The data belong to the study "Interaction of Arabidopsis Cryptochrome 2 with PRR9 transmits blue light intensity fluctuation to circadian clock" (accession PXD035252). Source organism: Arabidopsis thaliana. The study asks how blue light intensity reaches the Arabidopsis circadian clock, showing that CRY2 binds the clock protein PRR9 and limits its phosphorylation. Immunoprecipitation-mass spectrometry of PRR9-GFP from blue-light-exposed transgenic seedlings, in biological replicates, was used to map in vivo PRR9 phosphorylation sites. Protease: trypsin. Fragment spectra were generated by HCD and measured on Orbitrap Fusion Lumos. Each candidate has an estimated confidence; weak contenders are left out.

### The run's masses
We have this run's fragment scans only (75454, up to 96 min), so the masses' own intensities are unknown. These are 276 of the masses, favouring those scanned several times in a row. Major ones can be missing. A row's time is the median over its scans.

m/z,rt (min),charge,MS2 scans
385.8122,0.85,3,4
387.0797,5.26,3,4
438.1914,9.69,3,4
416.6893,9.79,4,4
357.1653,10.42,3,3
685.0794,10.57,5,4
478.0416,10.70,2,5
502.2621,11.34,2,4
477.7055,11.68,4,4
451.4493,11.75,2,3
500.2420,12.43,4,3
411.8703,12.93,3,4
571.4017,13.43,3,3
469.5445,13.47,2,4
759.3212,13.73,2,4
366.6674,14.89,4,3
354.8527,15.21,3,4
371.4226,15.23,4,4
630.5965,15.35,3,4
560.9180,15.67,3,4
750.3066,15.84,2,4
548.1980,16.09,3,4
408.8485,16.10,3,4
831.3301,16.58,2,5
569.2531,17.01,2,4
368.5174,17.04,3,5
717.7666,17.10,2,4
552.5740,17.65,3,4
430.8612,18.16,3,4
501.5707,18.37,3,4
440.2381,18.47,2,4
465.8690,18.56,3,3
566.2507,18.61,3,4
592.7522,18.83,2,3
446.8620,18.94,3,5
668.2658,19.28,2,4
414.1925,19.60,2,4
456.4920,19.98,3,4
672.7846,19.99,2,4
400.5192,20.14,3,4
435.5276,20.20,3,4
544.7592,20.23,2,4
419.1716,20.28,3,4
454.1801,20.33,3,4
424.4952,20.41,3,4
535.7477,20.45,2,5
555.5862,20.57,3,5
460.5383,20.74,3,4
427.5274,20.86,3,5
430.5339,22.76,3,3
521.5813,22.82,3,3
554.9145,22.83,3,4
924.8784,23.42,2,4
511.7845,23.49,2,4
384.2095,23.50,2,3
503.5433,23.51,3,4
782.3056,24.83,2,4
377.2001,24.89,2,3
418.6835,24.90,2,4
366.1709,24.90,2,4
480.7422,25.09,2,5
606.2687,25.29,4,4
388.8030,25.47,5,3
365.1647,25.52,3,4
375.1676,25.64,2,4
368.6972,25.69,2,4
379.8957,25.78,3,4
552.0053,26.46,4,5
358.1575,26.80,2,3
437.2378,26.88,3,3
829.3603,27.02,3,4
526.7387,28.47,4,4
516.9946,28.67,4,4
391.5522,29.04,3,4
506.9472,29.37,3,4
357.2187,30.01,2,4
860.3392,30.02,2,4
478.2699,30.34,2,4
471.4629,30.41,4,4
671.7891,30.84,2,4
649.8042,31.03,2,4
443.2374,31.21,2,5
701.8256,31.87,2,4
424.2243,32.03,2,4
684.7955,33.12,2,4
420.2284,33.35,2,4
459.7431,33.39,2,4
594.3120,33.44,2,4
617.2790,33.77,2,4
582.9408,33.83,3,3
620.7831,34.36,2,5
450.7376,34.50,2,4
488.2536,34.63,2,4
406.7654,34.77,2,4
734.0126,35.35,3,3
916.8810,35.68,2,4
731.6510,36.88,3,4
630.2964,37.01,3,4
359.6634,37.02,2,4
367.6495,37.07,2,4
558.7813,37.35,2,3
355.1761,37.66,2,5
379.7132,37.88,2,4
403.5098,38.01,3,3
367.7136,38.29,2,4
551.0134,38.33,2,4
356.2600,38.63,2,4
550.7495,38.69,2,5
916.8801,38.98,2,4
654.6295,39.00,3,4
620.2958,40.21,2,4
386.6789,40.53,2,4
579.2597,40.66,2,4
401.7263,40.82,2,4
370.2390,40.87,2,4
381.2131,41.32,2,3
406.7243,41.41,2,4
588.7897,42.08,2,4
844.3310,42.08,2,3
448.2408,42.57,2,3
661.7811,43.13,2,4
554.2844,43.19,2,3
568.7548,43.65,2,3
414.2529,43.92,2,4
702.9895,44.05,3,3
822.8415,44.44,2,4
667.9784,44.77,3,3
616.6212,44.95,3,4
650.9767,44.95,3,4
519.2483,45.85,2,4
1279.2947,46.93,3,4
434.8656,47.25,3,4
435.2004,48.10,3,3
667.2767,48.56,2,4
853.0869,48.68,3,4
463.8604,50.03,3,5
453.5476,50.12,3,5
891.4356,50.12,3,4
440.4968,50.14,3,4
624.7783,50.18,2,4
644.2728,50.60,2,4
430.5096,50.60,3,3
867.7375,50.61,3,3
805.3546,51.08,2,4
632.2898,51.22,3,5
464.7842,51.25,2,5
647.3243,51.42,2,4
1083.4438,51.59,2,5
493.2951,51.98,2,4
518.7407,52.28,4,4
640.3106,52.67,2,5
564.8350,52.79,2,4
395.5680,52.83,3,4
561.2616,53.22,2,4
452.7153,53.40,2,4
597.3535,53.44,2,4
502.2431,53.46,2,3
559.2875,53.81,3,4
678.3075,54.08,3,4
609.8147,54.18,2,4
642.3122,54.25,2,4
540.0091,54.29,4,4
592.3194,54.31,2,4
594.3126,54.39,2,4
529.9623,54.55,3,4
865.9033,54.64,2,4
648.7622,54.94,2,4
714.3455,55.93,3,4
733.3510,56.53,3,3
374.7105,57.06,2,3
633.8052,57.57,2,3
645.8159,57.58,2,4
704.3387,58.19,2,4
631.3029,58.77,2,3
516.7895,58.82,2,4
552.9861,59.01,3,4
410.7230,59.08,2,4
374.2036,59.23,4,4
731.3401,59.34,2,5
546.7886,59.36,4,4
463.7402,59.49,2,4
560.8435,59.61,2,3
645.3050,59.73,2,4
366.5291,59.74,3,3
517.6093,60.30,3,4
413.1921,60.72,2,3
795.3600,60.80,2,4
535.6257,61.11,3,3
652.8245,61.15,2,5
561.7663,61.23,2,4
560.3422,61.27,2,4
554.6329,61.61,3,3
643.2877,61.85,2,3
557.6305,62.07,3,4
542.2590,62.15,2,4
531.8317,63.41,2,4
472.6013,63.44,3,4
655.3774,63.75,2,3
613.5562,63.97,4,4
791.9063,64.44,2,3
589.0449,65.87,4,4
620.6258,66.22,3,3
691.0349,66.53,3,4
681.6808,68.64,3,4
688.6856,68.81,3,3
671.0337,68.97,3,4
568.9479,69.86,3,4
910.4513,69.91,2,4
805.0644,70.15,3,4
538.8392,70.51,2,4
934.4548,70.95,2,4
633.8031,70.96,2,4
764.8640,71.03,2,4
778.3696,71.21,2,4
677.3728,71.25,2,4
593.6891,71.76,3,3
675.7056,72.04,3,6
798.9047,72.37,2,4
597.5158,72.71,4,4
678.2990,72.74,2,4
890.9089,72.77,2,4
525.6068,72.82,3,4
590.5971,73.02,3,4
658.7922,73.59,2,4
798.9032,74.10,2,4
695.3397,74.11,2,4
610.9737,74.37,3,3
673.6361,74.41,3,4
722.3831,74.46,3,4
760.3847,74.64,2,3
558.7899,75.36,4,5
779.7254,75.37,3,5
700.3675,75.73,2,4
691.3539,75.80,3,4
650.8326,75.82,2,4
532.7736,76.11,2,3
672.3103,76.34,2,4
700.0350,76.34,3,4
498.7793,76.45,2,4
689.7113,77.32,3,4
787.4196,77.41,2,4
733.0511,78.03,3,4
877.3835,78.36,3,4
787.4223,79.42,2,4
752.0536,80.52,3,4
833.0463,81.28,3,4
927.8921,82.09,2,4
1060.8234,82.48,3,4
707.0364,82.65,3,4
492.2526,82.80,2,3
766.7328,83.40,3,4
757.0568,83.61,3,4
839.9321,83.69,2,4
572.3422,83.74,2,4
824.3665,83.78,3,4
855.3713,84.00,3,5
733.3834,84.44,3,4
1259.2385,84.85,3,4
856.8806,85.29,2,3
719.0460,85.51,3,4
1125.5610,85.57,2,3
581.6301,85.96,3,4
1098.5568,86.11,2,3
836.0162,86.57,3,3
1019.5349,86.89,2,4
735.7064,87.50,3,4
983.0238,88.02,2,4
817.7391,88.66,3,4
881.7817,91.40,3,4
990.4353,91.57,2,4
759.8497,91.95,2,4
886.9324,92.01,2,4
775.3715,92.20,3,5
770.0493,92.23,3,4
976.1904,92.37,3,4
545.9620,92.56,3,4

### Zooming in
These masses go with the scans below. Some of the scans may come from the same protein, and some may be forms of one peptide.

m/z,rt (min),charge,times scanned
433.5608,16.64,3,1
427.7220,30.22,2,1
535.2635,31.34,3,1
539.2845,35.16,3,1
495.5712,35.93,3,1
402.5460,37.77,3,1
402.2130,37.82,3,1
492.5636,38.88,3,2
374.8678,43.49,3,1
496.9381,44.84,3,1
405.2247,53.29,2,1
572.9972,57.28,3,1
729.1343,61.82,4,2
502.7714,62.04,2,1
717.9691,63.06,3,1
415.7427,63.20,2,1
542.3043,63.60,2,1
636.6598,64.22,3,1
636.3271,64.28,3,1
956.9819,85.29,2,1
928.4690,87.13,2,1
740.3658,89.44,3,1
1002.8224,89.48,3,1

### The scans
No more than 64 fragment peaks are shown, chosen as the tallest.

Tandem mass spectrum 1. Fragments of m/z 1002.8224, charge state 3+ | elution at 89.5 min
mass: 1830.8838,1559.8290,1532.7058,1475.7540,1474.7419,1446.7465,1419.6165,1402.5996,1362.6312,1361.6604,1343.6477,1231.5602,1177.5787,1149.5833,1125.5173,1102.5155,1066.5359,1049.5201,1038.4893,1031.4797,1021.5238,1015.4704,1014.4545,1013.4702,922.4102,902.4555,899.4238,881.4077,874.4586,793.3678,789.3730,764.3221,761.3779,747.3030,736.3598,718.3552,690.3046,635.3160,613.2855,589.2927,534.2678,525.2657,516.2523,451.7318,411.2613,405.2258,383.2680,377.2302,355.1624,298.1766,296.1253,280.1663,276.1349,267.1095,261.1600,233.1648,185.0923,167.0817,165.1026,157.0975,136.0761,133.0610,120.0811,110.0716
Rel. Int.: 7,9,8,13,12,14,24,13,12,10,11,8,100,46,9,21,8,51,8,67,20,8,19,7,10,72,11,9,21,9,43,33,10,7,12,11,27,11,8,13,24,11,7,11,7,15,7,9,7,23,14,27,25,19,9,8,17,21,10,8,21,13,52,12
Likeliest peptide: FRC[+57.0215]PEVLFQPSLIGMEAPGIHETTYN - 99%
Annotation:
- imm H, 110.0716
- imm F, 120.0811
- y1, 133.0610
- imm Y, 136.0761
- int. PS-CO, 157.0975
- int. PS-H2O, 167.0817
- int. PS, 185.0923
- int. LF-CO, 233.1648
- int. LF, 261.1600
- int. HE, 267.1095
- int. FQ, 276.1349
- int. PSL-H2O, 280.1663
- y2, 296.1253
- int. PSL, 298.1766
- int. EAPG, 355.1624
- int. PGIH, 405.2258
- int. PSLI, 411.2613
- b7^2+, 451.7318
- b8^2+, 525.2657
- int. PGIHE, 534.2678
- b9^2+, 589.2927
- int. PGIHET, 635.3160
- b5, 690.3046
- y6-NH3, 747.3030
- a6, 761.3779
- y6, 764.3221
- b6, 789.3730
- a7, 874.4586
- b7, 902.4555
- y9-H2O, 1013.4702
- y9-NH3, 1014.4545
- a8, 1021.5238
- y9, 1031.4797
- b8, 1049.5201
- y10, 1102.5155
- a9, 1149.5833
- b9, 1177.5787
- y11, 1231.5602
- b11-H2O, 1343.6477
- b11, 1361.6604
- y13-NH3, 1402.5996
- y13, 1419.6165
- b12, 1474.7419
- b12 iso1, 1475.7540
- y14, 1532.7058

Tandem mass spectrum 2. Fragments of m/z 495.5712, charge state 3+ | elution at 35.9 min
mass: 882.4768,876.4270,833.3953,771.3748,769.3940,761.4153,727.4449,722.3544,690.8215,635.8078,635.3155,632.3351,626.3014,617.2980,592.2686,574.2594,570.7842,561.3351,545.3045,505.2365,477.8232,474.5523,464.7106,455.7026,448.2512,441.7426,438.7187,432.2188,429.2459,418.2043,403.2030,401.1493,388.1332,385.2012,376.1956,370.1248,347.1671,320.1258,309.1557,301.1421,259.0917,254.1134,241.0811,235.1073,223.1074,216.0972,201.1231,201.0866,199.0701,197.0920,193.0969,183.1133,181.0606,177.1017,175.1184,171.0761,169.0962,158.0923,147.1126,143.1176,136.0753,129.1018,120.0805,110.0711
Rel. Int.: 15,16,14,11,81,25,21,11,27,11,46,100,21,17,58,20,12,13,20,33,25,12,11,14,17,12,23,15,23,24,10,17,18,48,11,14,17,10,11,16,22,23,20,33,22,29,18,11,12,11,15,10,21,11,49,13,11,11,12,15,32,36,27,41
Likeliest peptide: SQEEEIHSLQER - 99%
Annotation:
- imm H, 110.0711
- y1-NH3, 158.0923
- y1, 175.1184
- b2-NH3, 199.0701
- b2, 216.0972
- int. EEE-H2O, 370.1248
- y6-H2O^2+, 376.1956
- y6^2+, 385.2012
- int. EEE, 388.1332
- y3, 432.2188
- y7^2+, 441.7426
- y4, 545.3045
- y9^2+, 570.7842
- y10-H2O^2+, 626.3014
- y5, 632.3351
- y11-NH3^2+, 690.8215
- y6, 769.3940
- y7, 882.4768

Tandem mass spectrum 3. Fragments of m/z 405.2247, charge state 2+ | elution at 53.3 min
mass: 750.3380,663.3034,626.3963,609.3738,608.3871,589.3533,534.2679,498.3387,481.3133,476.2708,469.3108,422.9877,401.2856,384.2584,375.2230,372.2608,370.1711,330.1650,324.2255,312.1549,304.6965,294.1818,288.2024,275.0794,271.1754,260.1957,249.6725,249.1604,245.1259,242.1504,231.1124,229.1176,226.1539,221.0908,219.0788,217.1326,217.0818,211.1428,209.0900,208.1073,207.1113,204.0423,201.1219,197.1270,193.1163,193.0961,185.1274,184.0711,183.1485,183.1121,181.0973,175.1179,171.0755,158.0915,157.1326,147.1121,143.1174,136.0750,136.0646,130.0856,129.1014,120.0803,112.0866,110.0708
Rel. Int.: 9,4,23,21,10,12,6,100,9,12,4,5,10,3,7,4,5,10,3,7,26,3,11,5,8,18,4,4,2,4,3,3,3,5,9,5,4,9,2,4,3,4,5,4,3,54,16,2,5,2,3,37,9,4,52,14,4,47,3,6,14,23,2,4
Likeliest peptide: GYLTDLK - 98%
Annotation:
- y1-H2O, 129.1014
- y1-NH3, 130.0856
- imm Y, 136.0750
- y1, 147.1121
- a2, 193.0961
- b2, 221.0908
- y2, 260.1957
- int. LTD-H2O, 312.1549
- int. LTD, 330.1650
- y3, 375.2230
- y4, 476.2708
- y5, 589.3533

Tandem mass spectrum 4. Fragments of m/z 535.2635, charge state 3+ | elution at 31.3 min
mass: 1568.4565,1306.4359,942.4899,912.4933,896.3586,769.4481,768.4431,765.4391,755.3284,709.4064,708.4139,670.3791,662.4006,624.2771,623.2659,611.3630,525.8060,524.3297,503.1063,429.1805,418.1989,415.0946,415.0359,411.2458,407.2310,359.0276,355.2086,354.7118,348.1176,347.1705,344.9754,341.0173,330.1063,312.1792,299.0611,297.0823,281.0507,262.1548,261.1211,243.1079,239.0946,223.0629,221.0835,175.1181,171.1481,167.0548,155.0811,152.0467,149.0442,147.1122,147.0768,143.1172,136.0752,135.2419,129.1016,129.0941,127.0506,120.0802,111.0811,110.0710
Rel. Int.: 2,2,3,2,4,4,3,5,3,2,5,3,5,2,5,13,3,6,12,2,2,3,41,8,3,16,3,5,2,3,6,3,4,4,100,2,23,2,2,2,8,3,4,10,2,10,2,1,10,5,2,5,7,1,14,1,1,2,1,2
Likeliest peptide: KSEYDESGPSIVHR - 99%
Annotation:
- imm H, 110.0710
- imm Y, 136.0752
- y1, 175.1181
- y2, 312.1792
- y6^2+, 354.7118
- y3, 411.2458
- y4, 524.3297
- y5, 611.3630
- b5, 623.2659
- y6, 708.4139
- y7, 765.4391
- b8, 896.3586

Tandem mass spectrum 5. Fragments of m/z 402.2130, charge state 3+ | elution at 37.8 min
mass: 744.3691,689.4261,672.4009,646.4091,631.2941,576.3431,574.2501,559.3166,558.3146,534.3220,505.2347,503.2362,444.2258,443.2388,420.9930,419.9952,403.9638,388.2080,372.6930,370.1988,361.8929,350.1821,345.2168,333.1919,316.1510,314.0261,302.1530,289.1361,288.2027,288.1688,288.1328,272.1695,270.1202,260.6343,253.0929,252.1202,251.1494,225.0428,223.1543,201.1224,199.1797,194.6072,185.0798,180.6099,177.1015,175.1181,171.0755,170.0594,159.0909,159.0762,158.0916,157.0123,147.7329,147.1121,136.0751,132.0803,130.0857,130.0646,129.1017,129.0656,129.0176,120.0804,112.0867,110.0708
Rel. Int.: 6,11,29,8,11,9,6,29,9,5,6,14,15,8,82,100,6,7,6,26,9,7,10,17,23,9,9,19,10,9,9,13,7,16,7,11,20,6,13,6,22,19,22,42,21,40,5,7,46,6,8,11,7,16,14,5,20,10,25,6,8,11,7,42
Likeliest peptide: HLHDQLQWK - 99%
Annotation:
- imm H, 110.0708
- y1-H2O, 129.1017
- y1-NH3, 130.0857
- y1, 147.1121
- imm W, 159.0909
- b3^2+, 194.6072
- a2, 223.1543
- b2, 251.1494
- b4^2+, 252.1202
- b5^2+, 316.1510
- y2, 333.1919
- b3-H2O, 370.1988
- b6^2+, 372.6930
- b3, 388.2080
- y3-H2O, 443.2388
- y3-NH3, 444.2258
- b4, 503.2362
- b5, 631.2941
- b6, 744.3691

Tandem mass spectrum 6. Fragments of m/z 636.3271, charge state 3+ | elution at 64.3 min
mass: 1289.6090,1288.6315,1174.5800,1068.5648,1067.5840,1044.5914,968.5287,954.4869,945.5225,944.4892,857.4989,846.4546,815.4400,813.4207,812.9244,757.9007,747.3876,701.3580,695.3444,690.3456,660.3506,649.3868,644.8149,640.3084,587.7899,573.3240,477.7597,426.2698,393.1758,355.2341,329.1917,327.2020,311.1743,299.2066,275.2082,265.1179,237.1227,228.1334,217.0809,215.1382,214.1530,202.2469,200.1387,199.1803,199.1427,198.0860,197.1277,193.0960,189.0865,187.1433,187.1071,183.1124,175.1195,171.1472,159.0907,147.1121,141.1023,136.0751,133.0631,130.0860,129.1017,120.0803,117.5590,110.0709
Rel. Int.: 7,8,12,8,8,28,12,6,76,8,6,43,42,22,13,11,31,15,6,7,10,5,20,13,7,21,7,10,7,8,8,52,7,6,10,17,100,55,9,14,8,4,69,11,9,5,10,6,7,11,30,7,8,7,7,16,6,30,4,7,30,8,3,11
Likeliest peptide: TYQLLNSDDHANFLKK - 99%
Annotation:
- imm H, 110.0709
- imm F, 120.0803
- y1-H2O, 129.1017
- y1-NH3, 130.0860
- imm Y, 136.0751
- y1, 147.1121
- a2, 237.1227
- b2, 265.1179
- y2, 275.2082
- int. QLL, 355.2341
- b3, 393.1758
- y8-H2O^2+, 477.7597
- y10^2+, 587.7899
- y11^2+, 644.8149
- y12^2+, 701.3580
- y13^2+, 757.9007
- y14-H2O^2+, 812.9244
- y14-NH3^2+, 813.4207
- y7, 857.4989
- y10, 1174.5800
- y11, 1288.6315

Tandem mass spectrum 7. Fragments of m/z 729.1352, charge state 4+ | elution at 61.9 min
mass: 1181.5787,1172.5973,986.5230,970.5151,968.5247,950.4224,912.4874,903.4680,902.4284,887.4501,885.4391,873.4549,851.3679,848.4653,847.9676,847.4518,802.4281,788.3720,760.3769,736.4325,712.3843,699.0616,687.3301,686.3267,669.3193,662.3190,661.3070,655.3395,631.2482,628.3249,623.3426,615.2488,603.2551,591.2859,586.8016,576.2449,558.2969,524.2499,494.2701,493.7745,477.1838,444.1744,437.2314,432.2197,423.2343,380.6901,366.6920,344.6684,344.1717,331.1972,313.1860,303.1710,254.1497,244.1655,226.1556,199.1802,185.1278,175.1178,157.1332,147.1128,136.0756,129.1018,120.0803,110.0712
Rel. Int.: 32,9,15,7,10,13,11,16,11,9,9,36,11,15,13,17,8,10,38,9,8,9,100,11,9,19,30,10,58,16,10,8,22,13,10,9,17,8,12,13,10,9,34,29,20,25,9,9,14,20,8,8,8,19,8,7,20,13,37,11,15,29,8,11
Likeliest peptide: no peptide assigned

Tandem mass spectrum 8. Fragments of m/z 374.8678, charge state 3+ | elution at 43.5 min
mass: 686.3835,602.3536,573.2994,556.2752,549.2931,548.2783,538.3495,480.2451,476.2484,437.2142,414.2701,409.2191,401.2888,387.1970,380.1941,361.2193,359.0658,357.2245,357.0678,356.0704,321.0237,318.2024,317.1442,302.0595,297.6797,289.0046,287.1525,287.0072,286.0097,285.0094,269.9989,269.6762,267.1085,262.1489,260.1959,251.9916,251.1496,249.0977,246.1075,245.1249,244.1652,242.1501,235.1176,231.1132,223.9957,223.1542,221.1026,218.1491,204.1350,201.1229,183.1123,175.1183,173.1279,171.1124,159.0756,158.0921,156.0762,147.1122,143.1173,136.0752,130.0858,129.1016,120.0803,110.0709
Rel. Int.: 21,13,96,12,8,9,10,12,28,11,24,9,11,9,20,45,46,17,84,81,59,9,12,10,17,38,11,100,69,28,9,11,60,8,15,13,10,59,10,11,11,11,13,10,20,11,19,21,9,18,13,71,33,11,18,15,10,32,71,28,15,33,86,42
Likeliest peptide: GLEHIPDSVR - 99%
Annotation:
- imm H, 110.0709
- a2, 143.1173
- y1-NH3, 158.0921
- b2, 171.1124
- y1, 175.1183
- y5^2+, 287.1525
- y3, 361.2193
- int. LEH, 380.1941
- a4, 409.2191
- b4, 437.2142
- y4, 476.2484
- y5-NH3, 556.2752
- y5, 573.2994
- y6, 686.3835

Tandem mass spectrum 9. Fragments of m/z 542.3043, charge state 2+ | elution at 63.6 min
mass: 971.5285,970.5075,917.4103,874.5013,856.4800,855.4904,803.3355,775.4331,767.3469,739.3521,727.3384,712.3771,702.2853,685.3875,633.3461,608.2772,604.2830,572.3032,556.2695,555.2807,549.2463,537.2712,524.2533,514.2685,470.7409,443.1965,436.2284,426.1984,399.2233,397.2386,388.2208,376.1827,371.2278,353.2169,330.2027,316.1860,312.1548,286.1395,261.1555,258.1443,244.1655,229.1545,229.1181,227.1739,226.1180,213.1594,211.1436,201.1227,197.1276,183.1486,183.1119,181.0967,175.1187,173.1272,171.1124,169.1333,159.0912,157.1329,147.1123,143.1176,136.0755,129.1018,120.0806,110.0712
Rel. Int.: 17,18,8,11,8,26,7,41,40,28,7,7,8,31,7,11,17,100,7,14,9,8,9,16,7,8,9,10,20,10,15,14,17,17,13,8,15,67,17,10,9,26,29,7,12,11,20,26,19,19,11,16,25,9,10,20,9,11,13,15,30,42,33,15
Likeliest peptide: IDGLLPVDNK - 99%
Annotation:
- y1-H2O, 129.1018
- y1, 147.1123
- a2, 201.1227
- b2, 229.1181
- a3, 258.1443
- y2, 261.1555
- b3, 286.1395
- int. PVD, 312.1548
- a4, 371.2278
- y3, 376.1827
- b4, 399.2233
- int. PVDN, 426.1984
- y5-NH3, 555.2807
- y5, 572.3032
- y6, 685.3875
- y8, 855.4904

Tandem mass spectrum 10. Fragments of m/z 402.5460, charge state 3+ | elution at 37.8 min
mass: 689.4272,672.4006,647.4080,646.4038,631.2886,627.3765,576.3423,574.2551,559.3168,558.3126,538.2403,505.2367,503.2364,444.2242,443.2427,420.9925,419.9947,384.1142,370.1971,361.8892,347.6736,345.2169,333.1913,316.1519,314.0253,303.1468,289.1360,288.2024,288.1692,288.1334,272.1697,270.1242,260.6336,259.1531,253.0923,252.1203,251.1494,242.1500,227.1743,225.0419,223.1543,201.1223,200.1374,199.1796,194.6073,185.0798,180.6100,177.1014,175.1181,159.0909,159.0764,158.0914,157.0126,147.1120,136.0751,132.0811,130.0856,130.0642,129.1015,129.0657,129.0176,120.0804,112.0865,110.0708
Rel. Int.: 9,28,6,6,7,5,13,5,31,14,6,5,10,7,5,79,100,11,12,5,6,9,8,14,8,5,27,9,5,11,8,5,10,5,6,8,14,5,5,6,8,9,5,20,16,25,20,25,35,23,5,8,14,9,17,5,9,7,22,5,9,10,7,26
Likeliest peptide: HLHDQLQWK at M+1 - 99%
Annotation:
- imm H, 110.0708
- y1-H2O, 129.1015
- y1-NH3, 130.0856
- y1, 147.1120
- imm W, 159.0909
- b3^2+, 194.6073
- a2, 223.1543
- b2, 251.1494
- b4^2+, 252.1203
- b5^2+, 316.1519
- y2, 333.1913
- b3-H2O, 370.1971
- y3-NH3, 444.2242
- b4, 503.2364
- b5, 631.2886

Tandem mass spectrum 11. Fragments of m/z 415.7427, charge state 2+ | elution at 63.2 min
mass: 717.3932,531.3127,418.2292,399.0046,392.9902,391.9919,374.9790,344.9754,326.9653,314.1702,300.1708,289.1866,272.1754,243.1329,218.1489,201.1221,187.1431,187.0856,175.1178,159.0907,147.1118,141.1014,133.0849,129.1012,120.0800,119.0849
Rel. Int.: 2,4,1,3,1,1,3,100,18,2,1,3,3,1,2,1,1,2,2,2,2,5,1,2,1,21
Likeliest peptide: LWLEAAK - 90%
Annotation:
- y1-H2O, 129.1012
- y1, 147.1118
- imm W, 159.0907
- y2-NH3, 201.1221
- y2, 218.1489
- a2, 272.1754
- y3, 289.1866
- b2, 300.1708
- y4, 418.2292
- y5, 531.3127
- y6, 717.3932

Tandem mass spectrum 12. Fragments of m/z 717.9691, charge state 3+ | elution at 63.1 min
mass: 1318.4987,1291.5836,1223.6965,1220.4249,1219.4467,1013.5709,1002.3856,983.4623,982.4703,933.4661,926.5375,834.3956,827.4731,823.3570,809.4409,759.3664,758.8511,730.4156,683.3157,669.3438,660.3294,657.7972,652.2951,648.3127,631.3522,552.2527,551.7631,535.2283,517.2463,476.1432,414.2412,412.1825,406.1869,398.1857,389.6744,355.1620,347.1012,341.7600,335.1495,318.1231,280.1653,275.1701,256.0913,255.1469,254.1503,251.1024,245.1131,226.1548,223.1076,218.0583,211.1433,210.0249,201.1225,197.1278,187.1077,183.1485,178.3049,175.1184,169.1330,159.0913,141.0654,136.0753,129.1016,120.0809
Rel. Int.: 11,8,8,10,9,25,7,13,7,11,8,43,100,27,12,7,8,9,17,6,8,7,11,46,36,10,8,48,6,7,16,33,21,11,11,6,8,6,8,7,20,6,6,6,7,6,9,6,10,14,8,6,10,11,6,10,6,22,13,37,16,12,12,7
Likeliest peptide: GC[+57.0215]EEC[+57.0215]PKNEDVWLEAC[+57.0215]R - 99%
Annotation:
- imm W, 159.0913
- y1, 175.1184
- b2, 218.0583
- y2-NH3, 318.1231
- y2, 335.1495
- b3, 347.1012
- y3, 406.1869
- b4, 476.1432
- y4, 535.2283
- y5, 648.3127
- y6, 834.3956
- y7, 933.4661
- b10, 1219.4467
- y10, 1291.5836
- b11, 1318.4987

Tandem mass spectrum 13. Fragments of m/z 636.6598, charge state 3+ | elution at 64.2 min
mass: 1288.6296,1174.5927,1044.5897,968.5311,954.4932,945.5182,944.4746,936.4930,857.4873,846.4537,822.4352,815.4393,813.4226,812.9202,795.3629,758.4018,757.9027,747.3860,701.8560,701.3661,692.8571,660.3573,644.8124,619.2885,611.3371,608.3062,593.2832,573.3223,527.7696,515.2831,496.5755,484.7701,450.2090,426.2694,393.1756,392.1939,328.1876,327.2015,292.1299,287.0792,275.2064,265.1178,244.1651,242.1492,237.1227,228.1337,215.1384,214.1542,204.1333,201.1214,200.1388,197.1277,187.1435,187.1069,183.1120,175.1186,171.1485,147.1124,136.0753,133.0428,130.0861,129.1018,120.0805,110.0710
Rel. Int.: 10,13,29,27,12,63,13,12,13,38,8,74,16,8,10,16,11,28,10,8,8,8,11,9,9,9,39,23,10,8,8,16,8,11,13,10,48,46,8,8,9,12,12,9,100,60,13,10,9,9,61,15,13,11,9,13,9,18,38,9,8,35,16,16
Likeliest peptide: TYQLLNSDDHANFLKK at M+1 - 99%
Annotation:
- imm H, 110.0710
- imm F, 120.0805
- y1-H2O, 129.1018
- y1-NH3, 130.0861
- imm Y, 136.0753
- y1, 147.1124
- a2, 237.1227
- b2, 265.1178
- y2, 275.2064
- b3, 393.1756
- y11^2+, 644.8124
- y12-NH3^2+, 692.8571
- y12^2+, 701.3661
- y13^2+, 757.9027
- y13^2+ iso1, 758.4018
- y14-H2O^2+, 812.9202
- y14-NH3^2+, 813.4226
- y7, 857.4873
- y10, 1174.5927
- y11, 1288.6296

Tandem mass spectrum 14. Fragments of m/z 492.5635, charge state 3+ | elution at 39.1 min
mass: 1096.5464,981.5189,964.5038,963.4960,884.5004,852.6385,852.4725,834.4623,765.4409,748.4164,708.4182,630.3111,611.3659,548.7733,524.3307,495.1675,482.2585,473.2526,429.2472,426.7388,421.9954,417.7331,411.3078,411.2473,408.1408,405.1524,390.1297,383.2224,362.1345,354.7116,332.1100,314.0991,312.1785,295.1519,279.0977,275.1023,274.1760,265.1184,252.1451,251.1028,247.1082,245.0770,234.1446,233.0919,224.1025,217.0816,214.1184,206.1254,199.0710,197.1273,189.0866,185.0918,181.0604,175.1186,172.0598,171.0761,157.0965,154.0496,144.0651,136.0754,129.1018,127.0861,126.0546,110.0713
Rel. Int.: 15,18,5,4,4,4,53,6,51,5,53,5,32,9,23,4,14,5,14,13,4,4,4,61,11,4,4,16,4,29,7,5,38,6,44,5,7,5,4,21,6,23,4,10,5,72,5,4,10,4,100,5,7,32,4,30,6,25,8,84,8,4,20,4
Compared with scan 4, this peptide measures about 128.10 Da lighter. Recurring here: scan 4's y1, y2, y3, y4, y5, y6, y6^2+ and y7. Shifted by that mass: scan 4's b5 to 495.1675 (b4 here).
Likeliest peptide: SEYDESGPSIVHR - 99%
Annotation:
- imm H, 110.0713
- imm Y, 136.0754
- int. PS-CO, 157.0965
- y1, 175.1186
- int. PS, 185.0918
- a2, 189.0866
- b2-H2O, 199.0710
- y3^2+, 206.1254
- b2, 217.0816
- int. DE, 245.0770
- int. YD-CO, 251.1028
- int. YD, 279.0977
- y2-NH3, 295.1519
- y2, 312.1785
- int. DES-H2O, 314.0991
- int. DES, 332.1100
- y6^2+, 354.7116
- b3-H2O, 362.1345
- y7^2+, 383.2224
- int. EYD-H2O, 390.1297
- int. EYD, 408.1408
- y3, 411.2473
- y8-H2O^2+, 417.7331
- y8^2+, 426.7388
- y9-H2O^2+, 482.2585
- b4, 495.1675
- y4, 524.3307
- y10^2+, 548.7733
- y5, 611.3659
- y11^2+, 630.3111
- y6, 708.4182
- y7-NH3, 748.4164
- y7, 765.4409
- y8-H2O, 834.4623
- y8, 852.4725
- y9-H2O, 963.4960
- y9-NH3, 964.5038
- y9, 981.5189
- y10, 1096.5464

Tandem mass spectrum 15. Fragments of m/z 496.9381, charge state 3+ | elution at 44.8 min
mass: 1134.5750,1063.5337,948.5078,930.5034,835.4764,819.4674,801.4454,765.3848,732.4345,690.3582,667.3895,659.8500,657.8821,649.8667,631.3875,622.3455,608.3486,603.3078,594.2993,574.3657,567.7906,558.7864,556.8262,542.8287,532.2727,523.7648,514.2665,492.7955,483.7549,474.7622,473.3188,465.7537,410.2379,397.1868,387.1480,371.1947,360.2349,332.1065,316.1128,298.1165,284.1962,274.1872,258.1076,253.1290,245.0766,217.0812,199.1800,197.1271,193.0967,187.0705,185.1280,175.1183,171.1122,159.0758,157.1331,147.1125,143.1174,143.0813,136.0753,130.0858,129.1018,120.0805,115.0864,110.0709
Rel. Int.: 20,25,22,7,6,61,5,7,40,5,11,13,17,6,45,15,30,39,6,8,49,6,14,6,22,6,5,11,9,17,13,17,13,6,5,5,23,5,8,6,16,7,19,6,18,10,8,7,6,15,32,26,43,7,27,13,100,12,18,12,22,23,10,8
Likeliest peptide: GILAADESTGTIGKR - 99%
Annotation:
- int. AA-CO, 115.0864
- int. AA, 143.0813
- a2, 143.1174
- int. LA-CO, 157.1331
- int. TG, 159.0758
- b2, 171.1122
- y1, 175.1183
- int. LA, 185.1280
- int. AD, 187.0705
- int. ES, 217.0812
- int. DE, 245.0766
- int. AAD, 258.1076
- b3, 284.1962
- int. ADE, 316.1128
- int. DES, 332.1065
- y3, 360.2349
- int. LAAD, 371.1947
- int. AADE, 387.1480
- y8^2+, 410.2379
- y9-H2O^2+, 465.7537
- y4, 473.3188
- y9^2+, 474.7622
- y10^2+, 532.2727
- y11-H2O^2+, 558.7864
- y11^2+, 567.7906
- y5, 574.3657
- y12-H2O^2+, 594.2993
- y12^2+, 603.3078
- y6, 631.3875
- y13^2+, 659.8500
- y7, 732.4345
- y8, 819.4674
- y9-H2O, 930.5034
- y9, 948.5078
- y10, 1063.5337
- y11, 1134.5750

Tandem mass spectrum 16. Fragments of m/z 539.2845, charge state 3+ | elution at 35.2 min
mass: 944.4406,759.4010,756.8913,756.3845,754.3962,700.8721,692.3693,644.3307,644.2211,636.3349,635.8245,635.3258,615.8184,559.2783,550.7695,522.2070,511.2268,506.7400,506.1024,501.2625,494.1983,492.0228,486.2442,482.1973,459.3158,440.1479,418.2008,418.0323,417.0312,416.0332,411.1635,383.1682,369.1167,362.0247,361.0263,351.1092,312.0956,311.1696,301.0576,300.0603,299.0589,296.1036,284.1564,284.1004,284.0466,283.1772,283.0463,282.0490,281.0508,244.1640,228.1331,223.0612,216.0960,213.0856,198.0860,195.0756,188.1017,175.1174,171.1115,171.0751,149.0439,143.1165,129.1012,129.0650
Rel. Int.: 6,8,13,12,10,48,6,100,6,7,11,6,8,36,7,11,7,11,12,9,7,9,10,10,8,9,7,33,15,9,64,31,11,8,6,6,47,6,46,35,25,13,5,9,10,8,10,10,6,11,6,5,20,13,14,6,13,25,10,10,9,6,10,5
Likeliest peptide: NTIGIGVEEEDRKR - 90%
Annotation:
- y1, 175.1174
- a2, 188.1017
- b2-H2O, 198.0860
- b2, 216.0960
- int. GIG, 228.1331
- b3-H2O, 311.1696
- y3, 459.3158
- y13^3+, 501.2625
- y9-NH3^2+, 550.7695
- y9^2+, 559.2783
- y10^2+, 615.8184
- y11-H2O^2+, 635.3258
- y11^2+, 644.3307
- y12^2+, 700.8721
- y7-NH3, 944.4406

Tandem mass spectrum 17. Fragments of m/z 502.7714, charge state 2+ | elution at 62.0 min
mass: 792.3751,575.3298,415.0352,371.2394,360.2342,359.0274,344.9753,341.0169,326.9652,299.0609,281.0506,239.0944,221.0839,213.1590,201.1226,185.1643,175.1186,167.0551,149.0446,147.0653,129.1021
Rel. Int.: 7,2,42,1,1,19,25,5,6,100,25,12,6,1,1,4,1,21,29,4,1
Likeliest peptide: VLGC[+57.0215]GFPVR - 90%
Annotation:
- y1, 175.1186
- a2, 185.1643
- b2, 213.1590
- y3, 371.2394
- y5, 575.3298
- y7, 792.3751

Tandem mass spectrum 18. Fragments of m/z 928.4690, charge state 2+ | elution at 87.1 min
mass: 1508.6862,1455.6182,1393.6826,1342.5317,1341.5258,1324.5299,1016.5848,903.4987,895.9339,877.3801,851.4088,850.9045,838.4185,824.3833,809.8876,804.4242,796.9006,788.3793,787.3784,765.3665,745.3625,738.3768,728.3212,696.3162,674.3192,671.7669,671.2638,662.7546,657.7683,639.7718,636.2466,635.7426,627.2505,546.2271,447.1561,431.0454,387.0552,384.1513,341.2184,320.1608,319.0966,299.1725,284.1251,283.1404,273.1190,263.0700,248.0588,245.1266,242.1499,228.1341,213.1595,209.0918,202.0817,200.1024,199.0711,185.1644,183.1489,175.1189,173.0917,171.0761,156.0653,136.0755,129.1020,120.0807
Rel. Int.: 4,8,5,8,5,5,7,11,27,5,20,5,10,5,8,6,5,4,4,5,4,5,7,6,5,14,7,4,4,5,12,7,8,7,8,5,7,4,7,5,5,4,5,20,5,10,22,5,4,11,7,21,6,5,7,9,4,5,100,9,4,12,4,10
Likeliest peptide: KDLYGNIVLSGGSTMFPG - 85%
Annotation:
- imm F, 120.0807
- imm Y, 136.0755
- y2, 173.0917
- int. SGG, 202.0817
- y3, 320.1608
- b6-NH3, 674.3192
- b7, 804.4242
- b8, 903.4987
- b9, 1016.5848

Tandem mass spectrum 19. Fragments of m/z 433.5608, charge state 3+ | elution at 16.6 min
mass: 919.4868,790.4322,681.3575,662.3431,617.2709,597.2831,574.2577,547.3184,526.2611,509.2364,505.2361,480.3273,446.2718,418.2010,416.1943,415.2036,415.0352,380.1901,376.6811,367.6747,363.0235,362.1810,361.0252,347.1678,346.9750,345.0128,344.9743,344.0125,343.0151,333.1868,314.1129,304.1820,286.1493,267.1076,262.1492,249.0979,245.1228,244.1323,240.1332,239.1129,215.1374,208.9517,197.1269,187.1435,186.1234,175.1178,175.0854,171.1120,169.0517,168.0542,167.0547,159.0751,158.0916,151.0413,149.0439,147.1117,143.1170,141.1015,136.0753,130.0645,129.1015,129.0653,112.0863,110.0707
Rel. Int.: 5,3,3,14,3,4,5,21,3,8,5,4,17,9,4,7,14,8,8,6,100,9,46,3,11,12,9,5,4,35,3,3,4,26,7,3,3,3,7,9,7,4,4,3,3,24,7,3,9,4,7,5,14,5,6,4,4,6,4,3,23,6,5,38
Likeliest peptide: HEIEKDTIASR - 99%
Annotation:
- imm H, 110.0707
- imm R-NH3, 112.0863
- y1-NH3, 158.0916
- int. AS, 159.0751
- y1, 175.1178
- int. TI-CO, 187.1435
- int. TI-H2O, 197.1269
- int. TI, 215.1374
- a2, 239.1129
- y2-NH3, 245.1228
- b2-H2O, 249.0979
- y2, 262.1492
- b2, 267.1076
- y3, 333.1868
- b3-H2O, 362.1810
- b6-H2O^2+, 367.6747
- b6^2+, 376.6811
- b3, 380.1901
- b7-H2O^2+, 418.2010
- y4, 446.2718
- b4, 509.2364
- y5, 547.3184
- y6, 662.3431
- y7, 790.4322
- y8, 919.4868

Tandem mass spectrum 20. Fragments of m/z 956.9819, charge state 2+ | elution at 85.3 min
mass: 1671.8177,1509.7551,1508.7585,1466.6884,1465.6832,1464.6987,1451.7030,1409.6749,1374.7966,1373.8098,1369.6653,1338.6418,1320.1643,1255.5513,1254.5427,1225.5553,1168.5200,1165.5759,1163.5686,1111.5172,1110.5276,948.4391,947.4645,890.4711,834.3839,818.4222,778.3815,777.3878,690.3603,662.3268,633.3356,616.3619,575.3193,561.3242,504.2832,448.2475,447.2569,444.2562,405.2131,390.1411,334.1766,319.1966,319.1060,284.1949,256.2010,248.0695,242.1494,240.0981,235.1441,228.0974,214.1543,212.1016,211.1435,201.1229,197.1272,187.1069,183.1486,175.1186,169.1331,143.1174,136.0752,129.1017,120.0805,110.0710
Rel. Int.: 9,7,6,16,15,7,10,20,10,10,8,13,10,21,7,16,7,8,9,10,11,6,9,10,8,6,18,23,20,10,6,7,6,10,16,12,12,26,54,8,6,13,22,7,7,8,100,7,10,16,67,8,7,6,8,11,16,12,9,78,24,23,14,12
Likeliest peptide: [+57.0215]-LAYVALDYEQELETAK - 70%
Annotation:
- y1-H2O, 129.1017
- imm Y, 136.0752
- a1, 143.1174
- y2-NH3, 201.1229
- a2, 214.1543
- b2, 242.1494
- int. VAL, 284.1949
- y3, 319.1966
- int. AYV, 334.1766
- b3, 405.2131
- int. YVAL, 447.2569
- b4, 504.2832
- y5, 561.3242
- b5, 575.3193
- y6, 690.3603
- y7, 818.4222
- y8, 947.4645
- y9, 1110.5276
- y10, 1225.5553
- y11, 1338.6418
- y12, 1409.6749
- y13, 1508.7585
- y13 iso1, 1509.7551
- y14, 1671.8177

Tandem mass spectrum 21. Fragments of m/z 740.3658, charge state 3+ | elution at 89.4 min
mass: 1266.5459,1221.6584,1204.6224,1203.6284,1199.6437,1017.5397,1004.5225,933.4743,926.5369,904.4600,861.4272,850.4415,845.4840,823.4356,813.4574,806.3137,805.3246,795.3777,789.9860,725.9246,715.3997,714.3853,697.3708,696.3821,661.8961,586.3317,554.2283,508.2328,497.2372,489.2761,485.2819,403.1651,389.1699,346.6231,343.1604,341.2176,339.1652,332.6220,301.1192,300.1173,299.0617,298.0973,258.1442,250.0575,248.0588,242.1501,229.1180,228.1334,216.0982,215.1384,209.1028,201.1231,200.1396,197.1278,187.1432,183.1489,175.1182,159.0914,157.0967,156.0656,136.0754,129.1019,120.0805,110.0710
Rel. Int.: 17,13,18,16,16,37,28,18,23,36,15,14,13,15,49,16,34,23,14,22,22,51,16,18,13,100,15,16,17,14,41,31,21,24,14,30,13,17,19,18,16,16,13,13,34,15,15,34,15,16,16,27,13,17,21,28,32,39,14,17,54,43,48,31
Likeliest peptide: HC[+57.0215]PHC[+57.0215]IPLWLSLADLEEK at M+1 - 90%
Annotation:
- imm H, 110.0710
- y1-H2O, 129.1019
- imm W, 159.0914
- y2-H2O, 258.1442
- b2, 298.0973
- b5^2+, 346.6231
- b6^2+, 403.1651
- b8^2+, 508.2328
- b6, 805.3246
- y8, 904.4600
- y9, 1017.5397
- y10, 1203.6284
- y10 iso1, 1204.6224

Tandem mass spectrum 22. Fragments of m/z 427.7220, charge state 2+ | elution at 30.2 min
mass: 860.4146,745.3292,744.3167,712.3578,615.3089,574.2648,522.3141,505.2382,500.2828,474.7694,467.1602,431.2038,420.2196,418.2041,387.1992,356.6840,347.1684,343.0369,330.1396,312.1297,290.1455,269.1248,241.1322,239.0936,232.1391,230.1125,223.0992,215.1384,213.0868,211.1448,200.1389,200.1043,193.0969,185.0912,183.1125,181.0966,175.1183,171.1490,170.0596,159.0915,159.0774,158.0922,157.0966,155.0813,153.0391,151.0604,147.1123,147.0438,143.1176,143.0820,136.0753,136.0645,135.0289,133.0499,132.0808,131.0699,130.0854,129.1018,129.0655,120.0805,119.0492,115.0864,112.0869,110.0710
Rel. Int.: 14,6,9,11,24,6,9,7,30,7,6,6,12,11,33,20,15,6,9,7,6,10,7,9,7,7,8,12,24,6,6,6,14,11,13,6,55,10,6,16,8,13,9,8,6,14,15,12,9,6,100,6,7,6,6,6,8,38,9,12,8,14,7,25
Likeliest peptide: AAPDLPDR - 99%
Annotation:
- imm R-NH3, 112.0869
- a2, 115.0864
- b2, 143.0820
- y1-NH3, 158.0922
- y1, 175.1183
- y2, 290.1455
- y6^2+, 356.6840
- y3, 387.1992
- y4, 500.2828
- y5, 615.3089
- y6, 712.3578

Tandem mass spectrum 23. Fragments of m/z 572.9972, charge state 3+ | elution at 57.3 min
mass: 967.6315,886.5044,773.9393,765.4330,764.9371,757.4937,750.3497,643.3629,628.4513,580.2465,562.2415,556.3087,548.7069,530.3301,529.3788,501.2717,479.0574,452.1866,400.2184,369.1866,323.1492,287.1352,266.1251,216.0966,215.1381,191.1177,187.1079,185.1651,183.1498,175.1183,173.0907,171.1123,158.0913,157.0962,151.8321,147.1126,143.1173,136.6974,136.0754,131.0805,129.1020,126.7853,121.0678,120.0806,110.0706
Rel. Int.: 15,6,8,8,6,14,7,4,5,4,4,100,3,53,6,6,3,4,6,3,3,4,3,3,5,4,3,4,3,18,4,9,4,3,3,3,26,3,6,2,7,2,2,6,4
Likeliest peptide: AVENAHQPIEVILKR - 90%
Annotation:
- imm H, 110.0706
- a2, 143.1173
- y1-NH3, 158.0913
- b2, 171.1123
- y1, 175.1183
- int. ENAH, 452.1866
- y4, 529.3788
- y5, 628.4513
- b7, 750.3497
- y6, 757.4937
- y13-H2O^2+, 764.9371
- y13-NH3^2+, 765.4330
- y13^2+, 773.9393
- y8, 967.6315

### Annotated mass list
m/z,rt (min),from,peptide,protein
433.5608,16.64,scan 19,HEIEKDTIASR,Uncharacterized protein (F4J152)
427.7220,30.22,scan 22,AAPDLPDR,STA1
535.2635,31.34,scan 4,KSEYDESGPSIVHR,ACT7
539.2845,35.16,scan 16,NTIGIGVEEEDRKR,STA1
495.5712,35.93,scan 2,SQEEEIHSLQER,Uncharacterized protein (F4J152)
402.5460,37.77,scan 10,HLHDQLQWK at M+1,Uncharacterized protein (F4J152)
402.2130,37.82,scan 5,HLHDQLQWK,Uncharacterized protein (F4J152)
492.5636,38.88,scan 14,SEYDESGPSIVHR,ACT7
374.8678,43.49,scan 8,GLEHIPDSVR,STA1
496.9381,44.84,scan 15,GILAADESTGTIGKR,FBA8 (or a close relative)
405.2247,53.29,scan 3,GYLTDLK,STA1
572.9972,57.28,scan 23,AVENAHQPIEVILKR,STA1
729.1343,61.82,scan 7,unassigned,-
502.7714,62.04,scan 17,VLGC[+57.0215]GFPVR,Uncharacterized protein (F4J152)
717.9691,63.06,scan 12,GC[+57.0215]EEC[+57.0215]PKNEDVWLEAC[+57.0215]R,STA1
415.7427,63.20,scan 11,LWLEAAK,STA1
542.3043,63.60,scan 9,IDGLLPVDNK,Pleckstrin homology (PH) domain-containing protein (F4JNE2)
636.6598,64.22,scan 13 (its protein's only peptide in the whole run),TYQLLNSDDHANFLKK at M+1,F24I3.80 (rests on one peptide)
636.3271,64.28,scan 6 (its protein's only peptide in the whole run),TYQLLNSDDHANFLKK,F24I3.80 (rests on one peptide)
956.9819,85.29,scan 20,[+57.0215]-LAYVALDYEQELETAK (uncertain),"ACT7, if the peptide is right"
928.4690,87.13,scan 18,KDLYGNIVLSGGSTMFPG,ACT7
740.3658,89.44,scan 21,HC[+57.0215]PHC[+57.0215]IPLWLSLADLEEK at M+1,STA1
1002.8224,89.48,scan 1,FRC[+57.0215]PEVLFQPSLIGMEAPGIHETTYN,ACT7

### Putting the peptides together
- Scans 1, 4, 14 and 18: 4 peptides of Actin-7 (ACT7, P53492). These scans cover residues 257-282, 293-310 and 361-374 of its 377 residues. Scan 20 may belong here too.
- Scans 2, 5, 10, 17 and 19: 4 peptides of Uncharacterized protein (At3g03560, F4J152). These scans cover residues 13-23, 47-58, 158-166 and 326-334 of its 521 residues.
- Scans 3, 8, 11, 12, 16, 21, 22 and 23: 8 peptides of Protein STABILIZED1 (STA1, Q9ZT71). These scans cover residues 128-135, 350-356, 413-429, 453-459, 474-483, 613-626, 823-840 and 1003-1017 of its 1029 residues.